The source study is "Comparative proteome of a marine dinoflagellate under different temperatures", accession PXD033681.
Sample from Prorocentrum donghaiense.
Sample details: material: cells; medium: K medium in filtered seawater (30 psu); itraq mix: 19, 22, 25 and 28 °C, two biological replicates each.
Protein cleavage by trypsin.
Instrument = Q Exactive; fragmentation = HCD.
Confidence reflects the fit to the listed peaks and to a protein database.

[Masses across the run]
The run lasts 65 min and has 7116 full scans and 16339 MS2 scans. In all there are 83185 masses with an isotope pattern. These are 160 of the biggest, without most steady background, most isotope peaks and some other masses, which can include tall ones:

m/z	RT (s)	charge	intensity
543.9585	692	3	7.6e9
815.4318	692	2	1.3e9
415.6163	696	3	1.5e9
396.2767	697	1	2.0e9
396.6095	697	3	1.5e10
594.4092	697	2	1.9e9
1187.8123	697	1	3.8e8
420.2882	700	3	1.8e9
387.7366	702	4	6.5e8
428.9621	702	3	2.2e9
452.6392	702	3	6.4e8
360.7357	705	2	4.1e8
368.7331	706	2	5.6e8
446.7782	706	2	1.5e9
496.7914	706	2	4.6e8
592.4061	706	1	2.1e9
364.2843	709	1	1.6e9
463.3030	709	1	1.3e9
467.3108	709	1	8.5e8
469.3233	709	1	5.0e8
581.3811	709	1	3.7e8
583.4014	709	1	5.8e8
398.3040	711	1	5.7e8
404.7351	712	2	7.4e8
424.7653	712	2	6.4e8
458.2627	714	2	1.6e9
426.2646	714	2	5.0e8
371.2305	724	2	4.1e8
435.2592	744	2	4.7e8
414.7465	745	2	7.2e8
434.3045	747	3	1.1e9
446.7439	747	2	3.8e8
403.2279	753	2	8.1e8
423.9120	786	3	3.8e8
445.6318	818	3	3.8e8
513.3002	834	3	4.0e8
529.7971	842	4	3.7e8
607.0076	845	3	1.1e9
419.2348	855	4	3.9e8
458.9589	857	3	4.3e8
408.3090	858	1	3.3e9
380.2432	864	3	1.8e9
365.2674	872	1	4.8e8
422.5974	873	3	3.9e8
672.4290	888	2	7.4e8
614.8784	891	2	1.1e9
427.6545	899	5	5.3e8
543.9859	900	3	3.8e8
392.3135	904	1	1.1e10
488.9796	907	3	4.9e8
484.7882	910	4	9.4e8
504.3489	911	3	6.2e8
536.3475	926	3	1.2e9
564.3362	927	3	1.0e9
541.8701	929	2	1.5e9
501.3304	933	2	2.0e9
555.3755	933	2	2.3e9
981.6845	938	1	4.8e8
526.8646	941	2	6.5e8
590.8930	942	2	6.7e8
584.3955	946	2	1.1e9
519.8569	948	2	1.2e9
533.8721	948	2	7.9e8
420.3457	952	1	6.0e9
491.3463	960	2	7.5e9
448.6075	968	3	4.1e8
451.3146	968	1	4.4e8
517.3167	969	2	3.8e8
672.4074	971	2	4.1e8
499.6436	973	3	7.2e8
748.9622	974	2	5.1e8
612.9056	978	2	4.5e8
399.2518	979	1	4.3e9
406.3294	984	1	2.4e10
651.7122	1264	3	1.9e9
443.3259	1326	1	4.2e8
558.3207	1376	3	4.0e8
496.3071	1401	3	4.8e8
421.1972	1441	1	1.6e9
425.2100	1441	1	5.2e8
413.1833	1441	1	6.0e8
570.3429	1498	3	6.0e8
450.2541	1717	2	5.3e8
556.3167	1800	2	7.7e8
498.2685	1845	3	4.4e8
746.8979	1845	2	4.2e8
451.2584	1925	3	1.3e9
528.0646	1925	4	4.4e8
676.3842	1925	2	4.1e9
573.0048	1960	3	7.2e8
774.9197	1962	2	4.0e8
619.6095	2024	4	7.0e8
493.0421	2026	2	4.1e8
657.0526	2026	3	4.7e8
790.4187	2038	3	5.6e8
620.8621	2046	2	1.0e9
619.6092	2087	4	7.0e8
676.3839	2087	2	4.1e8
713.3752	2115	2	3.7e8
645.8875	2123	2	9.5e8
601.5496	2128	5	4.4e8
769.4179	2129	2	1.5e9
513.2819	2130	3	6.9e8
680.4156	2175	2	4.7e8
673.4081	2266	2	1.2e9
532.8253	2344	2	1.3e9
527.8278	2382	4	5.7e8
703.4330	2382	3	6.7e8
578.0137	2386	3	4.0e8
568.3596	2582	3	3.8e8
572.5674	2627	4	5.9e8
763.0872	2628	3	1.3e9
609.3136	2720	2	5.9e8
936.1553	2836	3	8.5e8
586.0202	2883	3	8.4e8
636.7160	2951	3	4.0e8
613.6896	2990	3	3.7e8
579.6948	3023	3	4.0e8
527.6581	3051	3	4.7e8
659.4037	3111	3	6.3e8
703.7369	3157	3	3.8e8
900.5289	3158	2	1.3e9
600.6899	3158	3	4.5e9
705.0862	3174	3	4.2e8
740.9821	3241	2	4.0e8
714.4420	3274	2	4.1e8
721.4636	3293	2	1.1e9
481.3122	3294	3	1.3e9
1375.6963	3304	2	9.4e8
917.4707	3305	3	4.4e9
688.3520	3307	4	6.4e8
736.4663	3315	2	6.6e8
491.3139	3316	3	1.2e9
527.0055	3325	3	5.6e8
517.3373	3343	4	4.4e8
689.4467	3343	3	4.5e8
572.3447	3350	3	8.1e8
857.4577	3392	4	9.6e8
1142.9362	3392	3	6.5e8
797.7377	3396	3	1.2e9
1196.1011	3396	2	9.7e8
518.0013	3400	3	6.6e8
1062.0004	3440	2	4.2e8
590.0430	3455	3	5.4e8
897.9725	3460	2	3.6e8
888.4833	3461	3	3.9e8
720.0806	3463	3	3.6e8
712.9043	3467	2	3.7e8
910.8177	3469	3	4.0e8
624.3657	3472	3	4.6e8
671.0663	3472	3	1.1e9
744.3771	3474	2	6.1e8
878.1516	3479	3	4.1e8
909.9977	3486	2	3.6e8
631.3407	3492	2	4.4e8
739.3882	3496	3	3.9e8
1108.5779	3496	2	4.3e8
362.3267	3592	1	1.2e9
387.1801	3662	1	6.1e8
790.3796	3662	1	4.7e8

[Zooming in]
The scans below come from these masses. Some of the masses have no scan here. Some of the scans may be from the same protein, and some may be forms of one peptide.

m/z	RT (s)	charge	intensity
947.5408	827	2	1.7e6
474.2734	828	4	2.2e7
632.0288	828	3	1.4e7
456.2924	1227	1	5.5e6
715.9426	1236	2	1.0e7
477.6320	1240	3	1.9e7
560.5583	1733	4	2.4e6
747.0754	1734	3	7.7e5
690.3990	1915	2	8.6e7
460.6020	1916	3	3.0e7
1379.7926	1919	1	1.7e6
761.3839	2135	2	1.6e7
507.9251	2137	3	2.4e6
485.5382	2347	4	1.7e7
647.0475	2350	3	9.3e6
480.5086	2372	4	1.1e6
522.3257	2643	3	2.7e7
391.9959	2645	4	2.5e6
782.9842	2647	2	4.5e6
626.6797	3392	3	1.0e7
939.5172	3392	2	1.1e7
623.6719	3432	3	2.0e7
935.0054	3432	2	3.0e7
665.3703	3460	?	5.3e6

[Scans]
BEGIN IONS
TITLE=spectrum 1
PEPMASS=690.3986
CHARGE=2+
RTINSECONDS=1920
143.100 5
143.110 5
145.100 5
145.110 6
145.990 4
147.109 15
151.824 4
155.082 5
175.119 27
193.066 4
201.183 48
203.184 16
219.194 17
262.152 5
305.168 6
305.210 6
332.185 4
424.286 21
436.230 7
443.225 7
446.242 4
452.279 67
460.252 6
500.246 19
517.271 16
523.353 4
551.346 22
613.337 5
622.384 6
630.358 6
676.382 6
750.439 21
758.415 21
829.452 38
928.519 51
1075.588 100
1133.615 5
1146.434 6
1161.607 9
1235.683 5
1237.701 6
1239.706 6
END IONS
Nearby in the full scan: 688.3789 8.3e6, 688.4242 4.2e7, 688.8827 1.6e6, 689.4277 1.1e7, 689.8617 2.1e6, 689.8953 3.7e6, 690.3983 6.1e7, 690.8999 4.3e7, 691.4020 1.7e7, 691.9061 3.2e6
Rank 1: (itraq8)-FVAGAIGPTSR (high, 99%)
From: methionine synthase (PCOR1329_LOCUS54712, A0ABN9V5N9, Prorocentrum cordatum)
Matched peaks: 452.279 b1+, 928.519 y10+, 829.452 y9+, 175.119 y1+, 551.346 b2+, 424.286 a1+, 750.439 b5+, 758.415 y8+, 500.246 y5-NH3+, 517.271 y5+, 443.225 y4-NH3+, 305.210 cleaved tag, 622.384 b3+, 460.252 y4+, 630.358 y6+, 155.082 internal-GP, 262.152 y2+, 613.337 y6-NH3+, 523.353 a2+

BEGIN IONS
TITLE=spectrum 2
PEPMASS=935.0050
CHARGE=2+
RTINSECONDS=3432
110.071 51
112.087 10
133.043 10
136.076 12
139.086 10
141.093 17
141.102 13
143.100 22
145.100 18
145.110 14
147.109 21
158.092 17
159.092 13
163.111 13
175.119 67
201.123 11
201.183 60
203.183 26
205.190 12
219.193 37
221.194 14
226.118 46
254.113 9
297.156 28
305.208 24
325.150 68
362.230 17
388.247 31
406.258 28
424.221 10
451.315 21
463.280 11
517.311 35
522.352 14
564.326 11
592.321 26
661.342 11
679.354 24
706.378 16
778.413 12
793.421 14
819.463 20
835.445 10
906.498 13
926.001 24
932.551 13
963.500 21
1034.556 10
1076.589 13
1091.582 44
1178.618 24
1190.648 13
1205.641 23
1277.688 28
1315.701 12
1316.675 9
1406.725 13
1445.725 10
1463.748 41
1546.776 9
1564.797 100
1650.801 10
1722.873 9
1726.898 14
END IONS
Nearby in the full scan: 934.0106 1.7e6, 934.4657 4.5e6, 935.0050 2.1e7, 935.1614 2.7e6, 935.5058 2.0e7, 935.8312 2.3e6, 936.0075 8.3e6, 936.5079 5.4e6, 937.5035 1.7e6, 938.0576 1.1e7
Rank 1: (itraq8)-TGESVGQLFESLAAR (high, 99%)
From: Uncharacterized protein (PCOR1329_LOCUS1251, A0ABN9PEC7, Prorocentrum cordatum)
Matched peaks: 175.119 y1+, 1091.582 y10+, 1463.748 y14+, 517.311 y5+, 406.258 b1+, 1277.688 y12+, 592.321 b3+, 926.001 parent-H2O++, 679.354 b4+, 1205.641 b9-H2O+, 963.500 b7+, 158.092 y1-NH3+, 793.421 y7+, 1076.589 b8+, 906.498 y8+, 1406.725 y13+, 1190.648 y11+, 778.413 b5+, 463.280 b2+, 661.342 b4-H2O+, 564.326 a3+, 1034.556 y9+, 112.087 immonium R-NH3, 835.445 b6+, 1445.725 y14-H2O+

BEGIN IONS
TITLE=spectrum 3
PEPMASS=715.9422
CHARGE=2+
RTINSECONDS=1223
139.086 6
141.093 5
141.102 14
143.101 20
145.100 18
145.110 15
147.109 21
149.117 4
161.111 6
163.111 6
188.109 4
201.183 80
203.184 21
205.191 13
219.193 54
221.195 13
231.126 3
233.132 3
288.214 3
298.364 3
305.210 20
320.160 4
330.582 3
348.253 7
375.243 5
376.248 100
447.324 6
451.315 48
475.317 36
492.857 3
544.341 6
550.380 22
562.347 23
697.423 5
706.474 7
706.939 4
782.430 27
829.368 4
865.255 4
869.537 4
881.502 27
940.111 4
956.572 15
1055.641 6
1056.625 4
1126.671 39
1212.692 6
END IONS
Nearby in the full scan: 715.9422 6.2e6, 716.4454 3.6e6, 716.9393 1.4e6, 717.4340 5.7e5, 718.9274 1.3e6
Rank 1: (itraq8)-AVSYGVVK(itraq8) (high, 99%)
From: fructose-bisphosphate aldolase (PCOR1329_LOCUS80116, A0ABN9XZF7, Prorocentrum cordatum)
Matched peaks: 376.248 b1+, 451.315 y1+, 475.317 b2+, 881.502 b6+, 782.430 b5+, 562.347 b3+, 550.380 y2+, 305.210 cleaved tag, 956.572 y6+, 348.253 a1+, 706.474 y4+, 1055.641 y7+, 447.324 a2+, 544.341 b3-H2O+, 869.537 y5+, 320.160 internal-YGV, 706.939 parent-H2O++

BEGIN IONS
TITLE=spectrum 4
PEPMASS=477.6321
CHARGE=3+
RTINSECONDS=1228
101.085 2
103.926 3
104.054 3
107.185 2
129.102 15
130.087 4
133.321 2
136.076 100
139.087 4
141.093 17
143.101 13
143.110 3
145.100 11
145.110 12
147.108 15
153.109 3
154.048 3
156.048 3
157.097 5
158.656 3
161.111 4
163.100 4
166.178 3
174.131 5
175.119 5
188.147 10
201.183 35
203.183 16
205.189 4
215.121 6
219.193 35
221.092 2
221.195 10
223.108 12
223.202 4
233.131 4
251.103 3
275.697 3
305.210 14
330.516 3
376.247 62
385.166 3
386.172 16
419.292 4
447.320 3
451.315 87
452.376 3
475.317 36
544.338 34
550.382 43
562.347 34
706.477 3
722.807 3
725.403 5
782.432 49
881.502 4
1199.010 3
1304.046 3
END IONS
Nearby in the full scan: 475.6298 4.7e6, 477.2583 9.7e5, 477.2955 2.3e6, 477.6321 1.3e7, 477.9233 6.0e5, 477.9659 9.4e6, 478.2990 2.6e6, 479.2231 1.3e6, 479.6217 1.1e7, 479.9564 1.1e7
Same neutral mass as scan 3, in a different charge state and at about the same time. The peaks in common include that scan's b1+, b2+, b3+, b5+, b6+, y1+, y2+ and y4+.
Rank 1: (itraq8)-AVSYGVVK(itraq8) (high, 99%)
From: fructose-bisphosphate aldolase (PCOR1329_LOCUS80116, A0ABN9XZF7, Prorocentrum cordatum)
Matched peaks: 136.076 immonium Y, 451.315 y1+, 376.247 b1+, 782.432 b5+, 550.382 y2+, 475.317 b2+, 562.347 b3+, 544.338 b3-H2O+, 129.102 internal-GV-CO, 305.210 cleaved tag, 223.108 internal-SY-CO, 157.097 internal-GV, 725.403 b4+, 881.502 b6+, 706.477 y4+, 275.697 y2++, 447.320 a2+, 251.103 internal-SY, 221.092 internal-YG

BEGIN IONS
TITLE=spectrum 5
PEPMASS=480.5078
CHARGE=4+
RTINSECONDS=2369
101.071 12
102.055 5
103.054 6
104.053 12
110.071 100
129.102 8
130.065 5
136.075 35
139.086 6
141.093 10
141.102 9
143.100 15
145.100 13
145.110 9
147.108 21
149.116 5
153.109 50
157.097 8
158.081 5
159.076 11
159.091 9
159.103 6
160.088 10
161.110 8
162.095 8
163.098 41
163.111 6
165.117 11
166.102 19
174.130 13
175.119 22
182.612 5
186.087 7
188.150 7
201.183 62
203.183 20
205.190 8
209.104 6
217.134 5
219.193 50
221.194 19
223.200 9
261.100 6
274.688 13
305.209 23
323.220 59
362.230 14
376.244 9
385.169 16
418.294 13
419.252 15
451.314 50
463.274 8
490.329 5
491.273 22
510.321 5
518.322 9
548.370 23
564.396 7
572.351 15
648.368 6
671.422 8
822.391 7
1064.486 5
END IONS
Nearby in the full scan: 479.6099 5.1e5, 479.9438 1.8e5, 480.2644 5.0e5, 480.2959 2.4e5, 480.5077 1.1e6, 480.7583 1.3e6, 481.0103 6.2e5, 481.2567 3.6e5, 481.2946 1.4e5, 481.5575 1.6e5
Rank 1: no confident match

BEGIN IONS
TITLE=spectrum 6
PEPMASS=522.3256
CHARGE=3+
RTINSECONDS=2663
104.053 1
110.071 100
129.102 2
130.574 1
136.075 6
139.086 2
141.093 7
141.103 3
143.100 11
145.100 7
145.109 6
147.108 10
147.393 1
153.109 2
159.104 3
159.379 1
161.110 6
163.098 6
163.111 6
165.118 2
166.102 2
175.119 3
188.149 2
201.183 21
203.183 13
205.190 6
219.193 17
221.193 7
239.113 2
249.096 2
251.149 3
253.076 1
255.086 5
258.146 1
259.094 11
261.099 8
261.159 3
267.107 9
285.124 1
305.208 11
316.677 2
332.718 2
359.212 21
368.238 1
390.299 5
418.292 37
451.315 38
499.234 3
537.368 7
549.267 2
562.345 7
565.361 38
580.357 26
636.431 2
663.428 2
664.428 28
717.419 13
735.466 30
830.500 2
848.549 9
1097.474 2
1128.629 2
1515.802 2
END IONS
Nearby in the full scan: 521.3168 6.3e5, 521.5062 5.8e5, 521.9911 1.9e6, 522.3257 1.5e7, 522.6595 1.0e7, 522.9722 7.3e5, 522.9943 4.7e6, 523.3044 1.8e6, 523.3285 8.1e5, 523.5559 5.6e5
Rank 1: (itraq8)-LFVALHEK(itraq8) (high, 99%)
From: Uncharacterized protein (PCOR1329_LOCUS33998, A0ABN9SZ78, Prorocentrum cordatum)
Matched peaks: 110.071 immonium H, 451.315 y1+, 565.361 b2+, 418.292 b1+, 735.466 b4+, 664.428 b3+, 580.357 y2+, 359.212 y3++, 717.419 y3+, 305.208 cleaved tag, 267.107 internal-HE, 848.549 b5+, 537.368 a2+, 562.345 y2-H2O+, 390.299 a1+, 251.149 internal-LH, 830.500 y4+, 636.431 a3+, 249.096 internal-HE-H2O, 239.113 internal-HE-CO

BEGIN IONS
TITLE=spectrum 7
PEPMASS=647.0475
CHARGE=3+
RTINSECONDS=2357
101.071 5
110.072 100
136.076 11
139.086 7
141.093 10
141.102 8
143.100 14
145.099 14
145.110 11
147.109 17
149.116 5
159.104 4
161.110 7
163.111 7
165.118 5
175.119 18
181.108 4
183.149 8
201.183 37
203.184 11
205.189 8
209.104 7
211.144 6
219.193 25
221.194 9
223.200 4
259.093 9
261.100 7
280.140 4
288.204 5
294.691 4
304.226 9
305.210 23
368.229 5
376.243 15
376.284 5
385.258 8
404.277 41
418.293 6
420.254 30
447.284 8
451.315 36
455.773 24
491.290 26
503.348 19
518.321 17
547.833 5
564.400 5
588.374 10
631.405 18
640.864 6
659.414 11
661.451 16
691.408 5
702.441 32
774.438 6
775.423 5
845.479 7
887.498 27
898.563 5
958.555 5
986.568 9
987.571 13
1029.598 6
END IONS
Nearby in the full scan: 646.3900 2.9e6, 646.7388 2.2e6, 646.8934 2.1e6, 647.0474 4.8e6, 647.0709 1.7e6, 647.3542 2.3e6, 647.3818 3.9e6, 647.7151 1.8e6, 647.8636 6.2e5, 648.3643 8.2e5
Rank 1: (itraq8)-AAALAHAALADAHK(itraq8) (high, 99%)
From: Uncharacterized protein (PCOR1329_LOCUS63882, A0ABN9W7Z2, Prorocentrum cordatum)
Matched peaks: 110.072 immonium H, 451.315 y1+, 702.441 b5+, 420.254 b6++, 491.290 b8++, 455.773 b7++, 305.210 cleaved tag, 631.405 b4+, 518.321 b3+, 659.414 y3+, 588.374 y2+, 447.284 b2+, 845.479 y5+, 209.104 internal-AH, 1029.598 y7+, 640.864 b11++, 774.438 y4+, 547.833 b9++, 958.555 y6+, 294.691 y2++, 181.108 internal-AH-CO, 280.140 internal-AHA

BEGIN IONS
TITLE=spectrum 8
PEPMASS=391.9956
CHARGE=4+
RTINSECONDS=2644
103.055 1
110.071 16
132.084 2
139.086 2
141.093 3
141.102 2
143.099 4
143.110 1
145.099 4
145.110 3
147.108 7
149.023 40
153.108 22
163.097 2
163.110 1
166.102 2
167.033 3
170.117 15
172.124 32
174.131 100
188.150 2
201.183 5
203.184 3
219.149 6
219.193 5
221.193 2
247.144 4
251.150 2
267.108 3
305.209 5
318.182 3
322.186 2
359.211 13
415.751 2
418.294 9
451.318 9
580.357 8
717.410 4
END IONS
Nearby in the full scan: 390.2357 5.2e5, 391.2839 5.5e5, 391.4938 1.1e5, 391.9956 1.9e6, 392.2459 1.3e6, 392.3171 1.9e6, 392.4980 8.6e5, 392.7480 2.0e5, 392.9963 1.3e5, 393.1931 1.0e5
Same neutral mass as scan 6, at another charge and at about the same time. Recurring here: scan 6's b1+, y1+, y2+, y3+ and y3++.
Rank 1: (itraq8)-LFVALHEK(itraq8) (high, 99%)
From: Uncharacterized protein (PCOR1329_LOCUS33998, A0ABN9SZ78, Prorocentrum cordatum)
Matched peaks: 110.071 immonium H, 359.211 y3++, 451.318 y1+, 418.294 b1+, 580.357 y2+, 305.209 cleaved tag, 717.410 y3+, 415.751 y4++

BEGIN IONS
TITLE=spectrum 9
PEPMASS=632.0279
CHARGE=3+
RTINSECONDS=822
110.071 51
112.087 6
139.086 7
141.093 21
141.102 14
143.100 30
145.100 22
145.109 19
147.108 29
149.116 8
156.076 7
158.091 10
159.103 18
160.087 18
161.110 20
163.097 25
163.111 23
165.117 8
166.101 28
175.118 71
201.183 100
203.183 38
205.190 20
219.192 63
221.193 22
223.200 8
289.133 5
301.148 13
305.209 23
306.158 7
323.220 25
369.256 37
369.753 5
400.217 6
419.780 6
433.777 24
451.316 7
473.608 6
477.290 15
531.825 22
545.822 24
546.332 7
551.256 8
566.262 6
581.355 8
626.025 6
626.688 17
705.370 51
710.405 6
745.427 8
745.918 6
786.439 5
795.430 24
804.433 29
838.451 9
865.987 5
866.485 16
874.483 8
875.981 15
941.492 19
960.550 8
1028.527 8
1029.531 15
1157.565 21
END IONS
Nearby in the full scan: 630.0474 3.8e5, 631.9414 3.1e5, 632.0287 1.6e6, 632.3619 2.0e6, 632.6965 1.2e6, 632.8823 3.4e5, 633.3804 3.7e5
Rank 1: (itraq8)-K(itraq8)ESHVTQAVMR (high, 99%)
From: Uncharacterized protein (PCOR1329_LOCUS62334, A0ABN9VY65, Prorocentrum cordatum)
Matched peaks: 175.118 y1+, 705.370 y6+, 110.071 immonium H, 369.256 b1++, 804.433 y7+, 433.777 b2++, 545.822 b4++, 305.209 cleaved tag, 1157.565 y10+, 941.492 y8+, 477.290 b3++, 301.148 internal-TQA, 158.091 y1-NH3+, 1028.527 y9+, 745.427 b8++, 306.158 y2+, 112.087 immonium R-NH3, 626.025 parent-H2O+++, 400.217 internal-VTQA, 289.133 y2-NH3+, 786.439 b9-NH3++

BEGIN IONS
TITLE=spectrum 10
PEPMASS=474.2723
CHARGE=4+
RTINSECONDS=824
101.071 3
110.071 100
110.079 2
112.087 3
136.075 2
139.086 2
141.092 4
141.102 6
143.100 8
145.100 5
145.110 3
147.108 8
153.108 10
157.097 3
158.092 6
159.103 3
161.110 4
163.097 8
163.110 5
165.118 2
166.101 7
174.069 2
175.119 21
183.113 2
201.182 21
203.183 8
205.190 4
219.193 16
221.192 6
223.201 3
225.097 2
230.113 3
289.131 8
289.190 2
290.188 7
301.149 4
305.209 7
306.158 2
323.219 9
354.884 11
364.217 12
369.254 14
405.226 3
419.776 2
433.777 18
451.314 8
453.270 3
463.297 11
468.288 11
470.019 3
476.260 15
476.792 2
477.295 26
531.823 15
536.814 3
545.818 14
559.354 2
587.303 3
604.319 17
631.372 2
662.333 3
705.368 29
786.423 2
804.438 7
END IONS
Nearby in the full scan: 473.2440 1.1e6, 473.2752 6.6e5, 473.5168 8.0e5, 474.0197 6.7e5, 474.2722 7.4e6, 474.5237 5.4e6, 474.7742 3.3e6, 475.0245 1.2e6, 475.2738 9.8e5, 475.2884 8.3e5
Same neutral mass as scan 9, in a different charge state and at about the same time. Recurring here: scan 9's b1++, b2++, b3++, b4++, y1+, y2+, y6+ and y7+.
Rank 1: (itraq8)-K(itraq8)ESHVTQAVMR (high, 99%)
From: Uncharacterized protein (PCOR1329_LOCUS62334, A0ABN9VY65, Prorocentrum cordatum)
Matched peaks: 110.071 immonium H, 705.368 y6+, 477.295 b3++, 175.119 y1+, 433.777 b2++, 604.319 y5+, 476.260 y4+, 369.254 b1++, 545.818 b4++, 364.217 b4+++, 468.288 b3-H2O++, 289.131 y2-NH3+, 804.438 y7+, 305.209 cleaved tag, 158.092 y1-NH3+, 301.149 internal-TQA, 405.226 y3+, 587.303 y5-NH3+, 112.087 immonium R-NH3, 536.814 b4-H2O++, 470.019 parent-NH3++++, 230.113 internal-TQ, 101.071 immonium Q, 225.097 internal-SH, 786.423 y7-H2O+, 306.158 y2+

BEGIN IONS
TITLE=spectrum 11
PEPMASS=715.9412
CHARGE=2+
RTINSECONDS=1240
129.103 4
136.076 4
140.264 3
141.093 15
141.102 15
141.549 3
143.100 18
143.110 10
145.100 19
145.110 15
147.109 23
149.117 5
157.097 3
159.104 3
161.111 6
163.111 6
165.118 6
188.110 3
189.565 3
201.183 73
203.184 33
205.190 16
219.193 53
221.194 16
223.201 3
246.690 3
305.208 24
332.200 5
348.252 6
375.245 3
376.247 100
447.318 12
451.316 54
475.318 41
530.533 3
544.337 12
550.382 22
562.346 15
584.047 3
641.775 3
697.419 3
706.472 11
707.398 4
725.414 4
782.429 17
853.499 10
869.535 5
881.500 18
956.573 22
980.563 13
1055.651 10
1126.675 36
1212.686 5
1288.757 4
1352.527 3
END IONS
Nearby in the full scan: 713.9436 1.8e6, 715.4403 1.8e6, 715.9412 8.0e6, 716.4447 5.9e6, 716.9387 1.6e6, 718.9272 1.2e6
Same precursor as scan 3 and at about the same time. Recurring here: scan 3's b3+, b5+, b6+, y1+, y2+, y4+, y5+ and y6+.
Rank 1: (itraq8)-AVSYGVVK(itraq8) (high, 99%)
From: fructose-bisphosphate aldolase (PCOR1329_LOCUS80116, A0ABN9XZF7, Prorocentrum cordatum)
Matched peaks: 376.247 b1+, 451.316 y1+, 475.318 b2+, 305.208 cleaved tag, 550.382 y2+, 956.573 y6+, 881.500 b6+, 782.429 b5+, 562.346 b3+, 980.563 b7+, 447.318 a2+, 544.337 b3-H2O+, 706.472 y4+, 853.499 a6+, 348.252 a1+, 869.535 y5+, 129.103 internal-GV-CO, 707.398 b4-H2O+, 136.076 immonium Y, 725.414 b4+, 697.419 a4+, 157.097 internal-GV

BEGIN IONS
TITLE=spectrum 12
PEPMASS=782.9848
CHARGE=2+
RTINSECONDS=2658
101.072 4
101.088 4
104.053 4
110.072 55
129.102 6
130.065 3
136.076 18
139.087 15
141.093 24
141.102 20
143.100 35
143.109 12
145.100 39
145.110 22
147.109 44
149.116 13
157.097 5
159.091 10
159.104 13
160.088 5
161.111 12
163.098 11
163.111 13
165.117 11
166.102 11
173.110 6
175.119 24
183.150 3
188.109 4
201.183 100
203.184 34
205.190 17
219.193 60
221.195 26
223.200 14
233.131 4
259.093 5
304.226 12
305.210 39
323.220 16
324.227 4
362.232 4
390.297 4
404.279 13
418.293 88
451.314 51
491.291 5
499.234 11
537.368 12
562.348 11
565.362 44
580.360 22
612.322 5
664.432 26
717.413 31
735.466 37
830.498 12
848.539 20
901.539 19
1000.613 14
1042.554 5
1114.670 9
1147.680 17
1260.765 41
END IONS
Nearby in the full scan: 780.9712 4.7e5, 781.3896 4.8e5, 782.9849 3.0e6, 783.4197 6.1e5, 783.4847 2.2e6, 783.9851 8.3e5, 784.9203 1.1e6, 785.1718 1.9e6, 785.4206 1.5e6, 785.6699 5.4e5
Same neutral mass as scan 6, in a different charge state and at about the same time. Recurring here: scan 6's b2+, b3+, b4+, b5+, y1+, y2+, y3+ and y4+.
Rank 1: (itraq8)-LFVALHEK(itraq8) (high, 99%)
From: Uncharacterized protein (PCOR1329_LOCUS33998, A0ABN9SZ78, Prorocentrum cordatum)
Matched peaks: 418.293 b1+, 110.072 immonium H, 451.314 y1+, 565.362 b2+, 305.210 cleaved tag, 735.466 b4+, 717.413 y3+, 664.432 b3+, 580.360 y2+, 848.539 b5+, 901.539 y5+, 1147.680 y7+, 1000.613 y6+, 830.498 y4+, 537.368 a2+, 562.348 y2-H2O+, 1114.670 b7+, 390.297 a1+

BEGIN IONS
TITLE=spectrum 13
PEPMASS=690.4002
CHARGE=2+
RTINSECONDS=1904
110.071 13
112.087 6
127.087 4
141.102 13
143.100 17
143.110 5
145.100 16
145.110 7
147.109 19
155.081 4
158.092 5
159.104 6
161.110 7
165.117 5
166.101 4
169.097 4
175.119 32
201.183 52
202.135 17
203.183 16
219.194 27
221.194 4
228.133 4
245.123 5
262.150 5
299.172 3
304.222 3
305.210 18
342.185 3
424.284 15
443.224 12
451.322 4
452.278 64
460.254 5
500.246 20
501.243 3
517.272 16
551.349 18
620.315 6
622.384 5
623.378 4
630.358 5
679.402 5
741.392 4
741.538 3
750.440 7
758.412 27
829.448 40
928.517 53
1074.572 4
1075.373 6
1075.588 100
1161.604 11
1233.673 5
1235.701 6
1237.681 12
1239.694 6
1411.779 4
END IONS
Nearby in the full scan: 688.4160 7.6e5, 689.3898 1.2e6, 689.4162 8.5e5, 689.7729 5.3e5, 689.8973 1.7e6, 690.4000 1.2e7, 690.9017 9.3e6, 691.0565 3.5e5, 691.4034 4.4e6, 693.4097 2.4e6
Same precursor as scan 1 and at about the same time. Recurring here: scan 1's y1+, y2+, y4+, y5+, y6+, y8+, y9+ and y10+.
Rank 1: (itraq8)-FVAGAIGPTSR (high, 99%)
From: methionine synthase (PCOR1329_LOCUS54712, A0ABN9V5N9, Prorocentrum cordatum)
Matched peaks: 452.278 b1+, 928.517 y10+, 829.448 y9+, 175.119 y1+, 758.412 y8+, 500.246 y5-NH3+, 551.349 b2+, 305.210 cleaved tag, 517.272 y5+, 424.284 a1+, 443.224 y4-NH3+, 750.440 b5+, 112.087 immonium R-NH3, 679.402 b4+, 622.384 b3+, 245.123 y2-NH3+, 158.092 y1-NH3+, 630.358 y6+, 460.254 y4+, 262.150 y2+, 741.392 y8-NH3+, 228.133 internal-VAG, 127.087 internal-GP-CO, 155.081 internal-GP, 299.172 internal-VAGA

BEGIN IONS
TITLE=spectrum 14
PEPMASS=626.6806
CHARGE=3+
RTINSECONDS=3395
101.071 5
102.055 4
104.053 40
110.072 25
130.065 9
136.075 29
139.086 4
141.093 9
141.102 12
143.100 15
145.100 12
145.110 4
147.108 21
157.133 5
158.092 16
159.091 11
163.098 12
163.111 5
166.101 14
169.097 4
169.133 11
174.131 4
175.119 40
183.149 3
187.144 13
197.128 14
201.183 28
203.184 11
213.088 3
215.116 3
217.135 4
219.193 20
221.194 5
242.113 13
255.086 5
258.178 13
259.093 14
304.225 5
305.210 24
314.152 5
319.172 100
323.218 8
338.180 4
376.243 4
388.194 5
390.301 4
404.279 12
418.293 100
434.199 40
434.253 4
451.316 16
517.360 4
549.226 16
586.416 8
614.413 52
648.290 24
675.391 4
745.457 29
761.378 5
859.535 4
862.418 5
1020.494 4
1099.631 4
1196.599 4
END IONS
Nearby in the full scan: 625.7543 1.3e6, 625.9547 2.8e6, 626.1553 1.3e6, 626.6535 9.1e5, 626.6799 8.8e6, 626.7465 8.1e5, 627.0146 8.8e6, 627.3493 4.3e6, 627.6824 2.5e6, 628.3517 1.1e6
Rank 1: (itraq8)-LPVMLSATIVDN(deam)SGR (high, 99%)
From: methionine synthase (PCOR1329_LOCUS54712, A0ABN9V5N9, Prorocentrum cordatum)
Matched peaks: 418.293 b1+, 319.172 y3+, 614.413 b3+, 434.199 y4+, 104.053 immonium M, 175.119 y1+, 745.457 b4+, 305.210 cleaved tag, 648.290 y6+, 549.226 y5+, 158.092 y1-NH3+, 197.128 internal-PV, 169.133 internal-PV-CO, 586.416 a3+, 862.418 y8+, 761.378 y7+, 1020.494 y10+, 390.301 a1+, 215.116 y2-NH3+

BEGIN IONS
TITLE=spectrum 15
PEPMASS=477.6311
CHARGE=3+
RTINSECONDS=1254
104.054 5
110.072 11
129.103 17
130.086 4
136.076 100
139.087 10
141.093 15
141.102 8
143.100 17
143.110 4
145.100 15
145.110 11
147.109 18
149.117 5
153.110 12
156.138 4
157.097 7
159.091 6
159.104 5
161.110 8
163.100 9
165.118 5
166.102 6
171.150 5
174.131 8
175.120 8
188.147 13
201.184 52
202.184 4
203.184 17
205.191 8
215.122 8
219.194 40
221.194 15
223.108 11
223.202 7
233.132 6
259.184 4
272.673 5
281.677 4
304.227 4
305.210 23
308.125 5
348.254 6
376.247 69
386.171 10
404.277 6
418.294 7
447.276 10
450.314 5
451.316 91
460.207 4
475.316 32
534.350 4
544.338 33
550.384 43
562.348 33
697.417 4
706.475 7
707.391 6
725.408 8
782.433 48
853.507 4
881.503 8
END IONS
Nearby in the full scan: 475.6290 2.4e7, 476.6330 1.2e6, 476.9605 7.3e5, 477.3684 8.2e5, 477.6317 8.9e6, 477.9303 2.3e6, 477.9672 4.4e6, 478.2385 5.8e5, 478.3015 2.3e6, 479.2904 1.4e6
The same neutral mass as scan 3, at another charge. Recurring here: scan 3's b1+, b2+, b3+, b5+, b6+, y1+, y2+ and y4+.
Rank 1: (itraq8)-AVSYGVVK(itraq8) (high, 99%)
From: fructose-bisphosphate aldolase (PCOR1329_LOCUS80116, A0ABN9XZF7, Prorocentrum cordatum)
Matched peaks: 136.076 immonium Y, 451.316 y1+, 376.247 b1+, 782.433 b5+, 550.384 y2+, 544.338 b3-H2O+, 562.348 b3+, 475.316 b2+, 305.210 cleaved tag, 129.103 internal-GV-CO, 881.503 b6+, 725.408 b4+, 706.475 y4+, 157.097 internal-GV, 348.254 a1+, 308.125 internal-SYG, 534.350 a3+, 853.507 a6+, 697.417 a4+

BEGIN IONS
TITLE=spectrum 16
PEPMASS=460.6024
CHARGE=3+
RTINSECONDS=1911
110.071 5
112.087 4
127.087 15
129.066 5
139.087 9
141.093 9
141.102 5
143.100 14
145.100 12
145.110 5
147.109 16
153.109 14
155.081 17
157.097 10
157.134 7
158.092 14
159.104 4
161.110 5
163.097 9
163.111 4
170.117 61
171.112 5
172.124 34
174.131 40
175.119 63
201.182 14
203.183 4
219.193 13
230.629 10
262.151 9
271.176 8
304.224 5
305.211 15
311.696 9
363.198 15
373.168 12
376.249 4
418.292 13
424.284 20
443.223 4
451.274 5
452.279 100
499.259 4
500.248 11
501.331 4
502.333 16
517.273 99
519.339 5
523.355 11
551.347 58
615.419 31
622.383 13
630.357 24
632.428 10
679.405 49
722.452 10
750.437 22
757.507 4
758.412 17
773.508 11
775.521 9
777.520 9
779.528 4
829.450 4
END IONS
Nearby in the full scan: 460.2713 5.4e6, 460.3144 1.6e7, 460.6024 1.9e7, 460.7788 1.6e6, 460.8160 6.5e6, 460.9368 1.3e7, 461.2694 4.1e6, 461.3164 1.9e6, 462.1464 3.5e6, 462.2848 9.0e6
The same neutral mass as scan 13, at another charge and at about the same time. Shared peaks include scan 13's b4+, b5+, y1+, y2+, y5+, y6+, y8+ and y9+.
Rank 1: (itraq8)-FVAGAIGPTSR (high, 99%)
From: methionine synthase (PCOR1329_LOCUS54712, A0ABN9V5N9, Prorocentrum cordatum)
Matched peaks: 452.279 b1+, 517.273 y5+, 175.119 y1+, 551.347 b2+, 679.405 b4+, 630.357 y6+, 750.437 b5+, 424.284 a1+, 758.412 y8+, 155.081 internal-GP, 305.211 cleaved tag, 127.087 internal-GP-CO, 363.198 y3+, 158.092 y1-NH3+, 622.383 b3+, 523.355 a2+, 500.248 y5-NH3+, 230.629 y4++, 722.452 a5+, 262.151 y2+, 129.066 internal-AG, 171.112 internal-VA, 829.450 y9+, 112.087 immonium R-NH3, 443.223 y4-NH3+, 499.259 y5-H2O+

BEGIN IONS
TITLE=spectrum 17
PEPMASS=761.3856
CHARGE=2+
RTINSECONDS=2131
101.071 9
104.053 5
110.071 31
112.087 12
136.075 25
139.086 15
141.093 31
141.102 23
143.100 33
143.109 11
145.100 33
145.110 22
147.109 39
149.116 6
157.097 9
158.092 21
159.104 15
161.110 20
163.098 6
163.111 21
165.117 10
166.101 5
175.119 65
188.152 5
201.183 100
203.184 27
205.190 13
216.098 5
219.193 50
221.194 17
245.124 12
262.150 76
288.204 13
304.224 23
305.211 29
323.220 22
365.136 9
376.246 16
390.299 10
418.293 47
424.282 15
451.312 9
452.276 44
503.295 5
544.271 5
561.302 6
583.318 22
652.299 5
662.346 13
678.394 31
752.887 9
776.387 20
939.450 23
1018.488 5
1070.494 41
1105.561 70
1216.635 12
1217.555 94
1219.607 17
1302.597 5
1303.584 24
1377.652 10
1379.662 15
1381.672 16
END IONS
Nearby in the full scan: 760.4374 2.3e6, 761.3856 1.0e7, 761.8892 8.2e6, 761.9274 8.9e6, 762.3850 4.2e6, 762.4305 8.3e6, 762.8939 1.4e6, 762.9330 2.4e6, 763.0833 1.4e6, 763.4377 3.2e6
Rank 1: (itraq8)-FMYNTGIESR (high, 99%)
From: Helicase ATP-binding domain-containing protein (PCOR1329_LOCUS24030, A0ABN9RXG4, Prorocentrum cordatum)
Matched peaks: 262.150 y2+, 175.119 y1+, 452.276 b1+, 1070.494 y9+, 305.211 cleaved tag, 136.075 immonium Y, 939.450 y8+, 583.318 b2+, 158.092 y1-NH3+, 776.387 y7+, 424.282 a1+, 662.346 y6+, 112.087 immonium R-NH3, 245.124 y2-NH3+, 561.302 y5+, 1018.488 b6+, 104.053 immonium M, 544.271 y5-NH3+

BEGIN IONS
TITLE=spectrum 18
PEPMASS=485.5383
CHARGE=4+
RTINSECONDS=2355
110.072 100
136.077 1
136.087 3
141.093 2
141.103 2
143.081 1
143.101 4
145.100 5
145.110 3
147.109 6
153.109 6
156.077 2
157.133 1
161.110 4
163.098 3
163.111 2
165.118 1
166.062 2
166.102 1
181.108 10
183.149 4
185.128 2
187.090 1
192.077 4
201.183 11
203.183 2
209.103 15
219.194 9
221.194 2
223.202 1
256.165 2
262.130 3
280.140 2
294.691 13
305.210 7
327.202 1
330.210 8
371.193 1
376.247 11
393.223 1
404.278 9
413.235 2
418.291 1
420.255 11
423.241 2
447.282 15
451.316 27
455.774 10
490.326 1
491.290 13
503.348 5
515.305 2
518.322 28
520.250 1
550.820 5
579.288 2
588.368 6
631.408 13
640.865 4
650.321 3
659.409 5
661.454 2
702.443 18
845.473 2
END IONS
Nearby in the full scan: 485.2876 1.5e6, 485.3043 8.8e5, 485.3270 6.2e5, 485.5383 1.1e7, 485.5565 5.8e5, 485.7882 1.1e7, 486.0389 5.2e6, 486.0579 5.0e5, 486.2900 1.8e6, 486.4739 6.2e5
Same neutral mass as scan 7, in a different charge state and at about the same time. Recurring here: scan 7's b7++, b8++, b11++, y1+, y2+, y2++, y3+ and y5+.
Rank 1: (itraq8)-AAALAHAALADAHK(itraq8) (high, 99%)
From: Uncharacterized protein (PCOR1329_LOCUS63882, A0ABN9W7Z2, Prorocentrum cordatum)
Matched peaks: 110.072 immonium H, 518.322 b3+, 451.316 y1+, 702.443 b5+, 209.103 internal-AH, 447.282 b2+, 294.691 y2++, 631.408 b4+, 491.290 b8++, 376.247 b1+, 420.255 b6++, 455.774 b7++, 181.108 internal-AH-CO, 330.210 y3++, 305.210 cleaved tag, 588.368 y2+, 550.820 y8++, 659.409 y3+, 640.865 b11++, 845.473 y5+, 256.165 internal-AAL, 185.128 internal-AL, 423.241 y5++, 515.305 y7++, 280.140 internal-AHA, 413.235 y9+++, 157.133 internal-AL-CO, 490.326 a3+, 371.193 internal-ALAD, 393.223 internal-ALAH, 327.202 internal-AALA, 143.081 internal-AA

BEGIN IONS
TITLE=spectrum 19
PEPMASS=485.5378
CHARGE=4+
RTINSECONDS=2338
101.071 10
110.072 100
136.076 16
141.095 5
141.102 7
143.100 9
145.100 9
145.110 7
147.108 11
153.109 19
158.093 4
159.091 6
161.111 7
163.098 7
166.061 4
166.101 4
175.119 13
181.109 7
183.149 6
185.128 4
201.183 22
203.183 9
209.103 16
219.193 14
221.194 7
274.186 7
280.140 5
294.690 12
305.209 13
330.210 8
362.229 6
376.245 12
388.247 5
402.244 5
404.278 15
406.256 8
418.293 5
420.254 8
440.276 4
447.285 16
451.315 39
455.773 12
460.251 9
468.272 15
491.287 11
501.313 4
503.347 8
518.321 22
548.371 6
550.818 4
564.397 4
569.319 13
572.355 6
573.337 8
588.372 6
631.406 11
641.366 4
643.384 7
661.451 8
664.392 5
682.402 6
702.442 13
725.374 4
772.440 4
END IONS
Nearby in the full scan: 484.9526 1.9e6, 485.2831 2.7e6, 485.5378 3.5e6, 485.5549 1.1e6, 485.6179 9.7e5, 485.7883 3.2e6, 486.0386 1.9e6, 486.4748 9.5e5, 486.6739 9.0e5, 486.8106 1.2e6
Same neutral mass as scan 7, in a different charge state and at about the same time. The peaks in common include that scan's b4+, b5+, b6++, b7++, b8++, y1+, y2+ and y2++.
Rank 1: (itraq8)-AAALAHAALADAHK(itraq8) (high, 99%)
From: Uncharacterized protein (PCOR1329_LOCUS63882, A0ABN9W7Z2, Prorocentrum cordatum)
Matched peaks: 110.072 immonium H, 451.315 y1+, 518.321 b3+, 209.103 internal-AH, 447.285 b2+, 702.442 b5+, 305.209 cleaved tag, 376.245 b1+, 294.690 y2++, 455.773 b7++, 631.406 b4+, 491.287 b8++, 420.254 b6++, 330.210 y3++, 181.109 internal-AH-CO, 588.372 y2+, 280.140 internal-AHA, 550.818 y8++, 185.128 internal-AL

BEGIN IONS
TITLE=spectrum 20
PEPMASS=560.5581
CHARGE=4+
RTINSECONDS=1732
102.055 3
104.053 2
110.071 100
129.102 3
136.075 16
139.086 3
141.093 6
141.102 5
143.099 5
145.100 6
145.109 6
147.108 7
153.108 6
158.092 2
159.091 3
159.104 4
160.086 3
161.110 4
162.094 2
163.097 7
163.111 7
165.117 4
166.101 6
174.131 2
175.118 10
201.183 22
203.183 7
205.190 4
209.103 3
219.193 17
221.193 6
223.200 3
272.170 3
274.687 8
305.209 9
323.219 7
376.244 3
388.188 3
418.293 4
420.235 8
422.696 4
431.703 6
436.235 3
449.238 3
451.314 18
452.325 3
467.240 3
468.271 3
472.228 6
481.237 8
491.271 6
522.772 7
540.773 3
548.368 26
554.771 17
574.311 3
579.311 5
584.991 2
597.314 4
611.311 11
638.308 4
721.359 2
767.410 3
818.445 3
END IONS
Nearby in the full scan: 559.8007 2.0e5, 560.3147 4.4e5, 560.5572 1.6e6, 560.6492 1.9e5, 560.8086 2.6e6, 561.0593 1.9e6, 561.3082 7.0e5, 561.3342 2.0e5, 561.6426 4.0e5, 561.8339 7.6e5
Rank 1: (itraq8)-DAM(ox)HSVFLYHAVPK(itraq8) (high, 99%)
From: methionine synthase (PCOR1329_LOCUS54712, A0ABN9V5N9, Prorocentrum cordatum)
Matched peaks: 110.071 immonium H, 548.368 y2+, 451.314 y1+, 554.771 b7++, 136.075 immonium Y, 611.311 b8++, 305.209 cleaved tag, 420.235 b1+, 481.237 b6++, 274.687 y2++, 431.703 b5++, 472.228 b6-H2O++, 491.271 b2+, 422.696 b5-H2O++, 638.308 b3+, 574.311 b3-CH4SO+, 209.103 internal-HA, 388.188 b4++, 104.053 immonium M

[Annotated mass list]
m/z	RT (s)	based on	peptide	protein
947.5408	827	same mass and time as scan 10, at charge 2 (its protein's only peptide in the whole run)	(itraq8)-K(itraq8)ESHVTQAVMR	Uncharacterized protein (A0ABN9VY65) (rests on one peptide)
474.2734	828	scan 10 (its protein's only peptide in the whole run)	(itraq8)-K(itraq8)ESHVTQAVMR	Uncharacterized protein (A0ABN9VY65) (rests on one peptide)
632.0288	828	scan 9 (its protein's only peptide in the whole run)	(itraq8)-K(itraq8)ESHVTQAVMR	Uncharacterized protein (A0ABN9VY65) (rests on one peptide)
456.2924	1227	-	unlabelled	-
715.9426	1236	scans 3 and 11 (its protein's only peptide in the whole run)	(itraq8)-AVSYGVVK(itraq8)	fructose-bisphosphate aldolase (A0ABN9XZF7) (rests on one peptide)
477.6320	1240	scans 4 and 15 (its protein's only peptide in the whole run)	(itraq8)-AVSYGVVK(itraq8)	fructose-bisphosphate aldolase (A0ABN9XZF7) (rests on one peptide)
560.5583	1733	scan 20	(itraq8)-DAM(ox)HSVFLYHAVPK(itraq8)	methionine synthase (A0ABN9V5N9)
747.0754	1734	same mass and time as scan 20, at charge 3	(itraq8)-DAM(ox)HSVFLYHAVPK(itraq8)	methionine synthase (A0ABN9V5N9)
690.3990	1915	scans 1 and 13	(itraq8)-FVAGAIGPTSR	methionine synthase (A0ABN9V5N9)
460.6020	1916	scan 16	(itraq8)-FVAGAIGPTSR	methionine synthase (A0ABN9V5N9)
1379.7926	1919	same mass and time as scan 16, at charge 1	(itraq8)-FVAGAIGPTSR	methionine synthase (A0ABN9V5N9)
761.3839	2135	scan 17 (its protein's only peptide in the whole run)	(itraq8)-FMYNTGIESR	Helicase ATP-binding domain-containing protein (A0ABN9RXG4) (rests on one peptide)
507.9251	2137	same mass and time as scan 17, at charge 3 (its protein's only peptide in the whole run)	(itraq8)-FMYNTGIESR	Helicase ATP-binding domain-containing protein (A0ABN9RXG4) (rests on one peptide)
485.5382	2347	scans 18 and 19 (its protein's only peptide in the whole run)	(itraq8)-AAALAHAALADAHK(itraq8)	Uncharacterized protein (A0ABN9W7Z2) (rests on one peptide)
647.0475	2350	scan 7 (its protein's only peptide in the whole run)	(itraq8)-AAALAHAALADAHK(itraq8)	Uncharacterized protein (A0ABN9W7Z2) (rests on one peptide)
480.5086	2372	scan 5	unlabelled	-
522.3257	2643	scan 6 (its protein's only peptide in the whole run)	(itraq8)-LFVALHEK(itraq8)	Uncharacterized protein (A0ABN9SZ78) (rests on one peptide)
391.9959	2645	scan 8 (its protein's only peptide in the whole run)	(itraq8)-LFVALHEK(itraq8)	Uncharacterized protein (A0ABN9SZ78) (rests on one peptide)
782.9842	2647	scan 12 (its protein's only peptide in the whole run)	(itraq8)-LFVALHEK(itraq8)	Uncharacterized protein (A0ABN9SZ78) (rests on one peptide)
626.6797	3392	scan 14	(itraq8)-LPVMLSATIVDN(deam)SGR	methionine synthase (A0ABN9V5N9)
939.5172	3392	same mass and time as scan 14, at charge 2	(itraq8)-LPVMLSATIVDN(deam)SGR	methionine synthase (A0ABN9V5N9)
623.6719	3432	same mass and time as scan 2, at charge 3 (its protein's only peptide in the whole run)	(itraq8)-TGESVGQLFESLAAR	Uncharacterized protein (A0ABN9PEC7) (rests on one peptide)
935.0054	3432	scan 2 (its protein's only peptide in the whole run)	(itraq8)-TGESVGQLFESLAAR	Uncharacterized protein (A0ABN9PEC7) (rests on one peptide)
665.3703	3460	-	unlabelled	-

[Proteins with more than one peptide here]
- Scans 1, 13, 14, 16 and 20: 3 peptides of methionine synthase (PCOR1329_LOCUS54712, A0ABN9V5N9, Prorocentrum cordatum). These scans cover residues 210-220, 290-304 and 662-675 of its 2797 residues.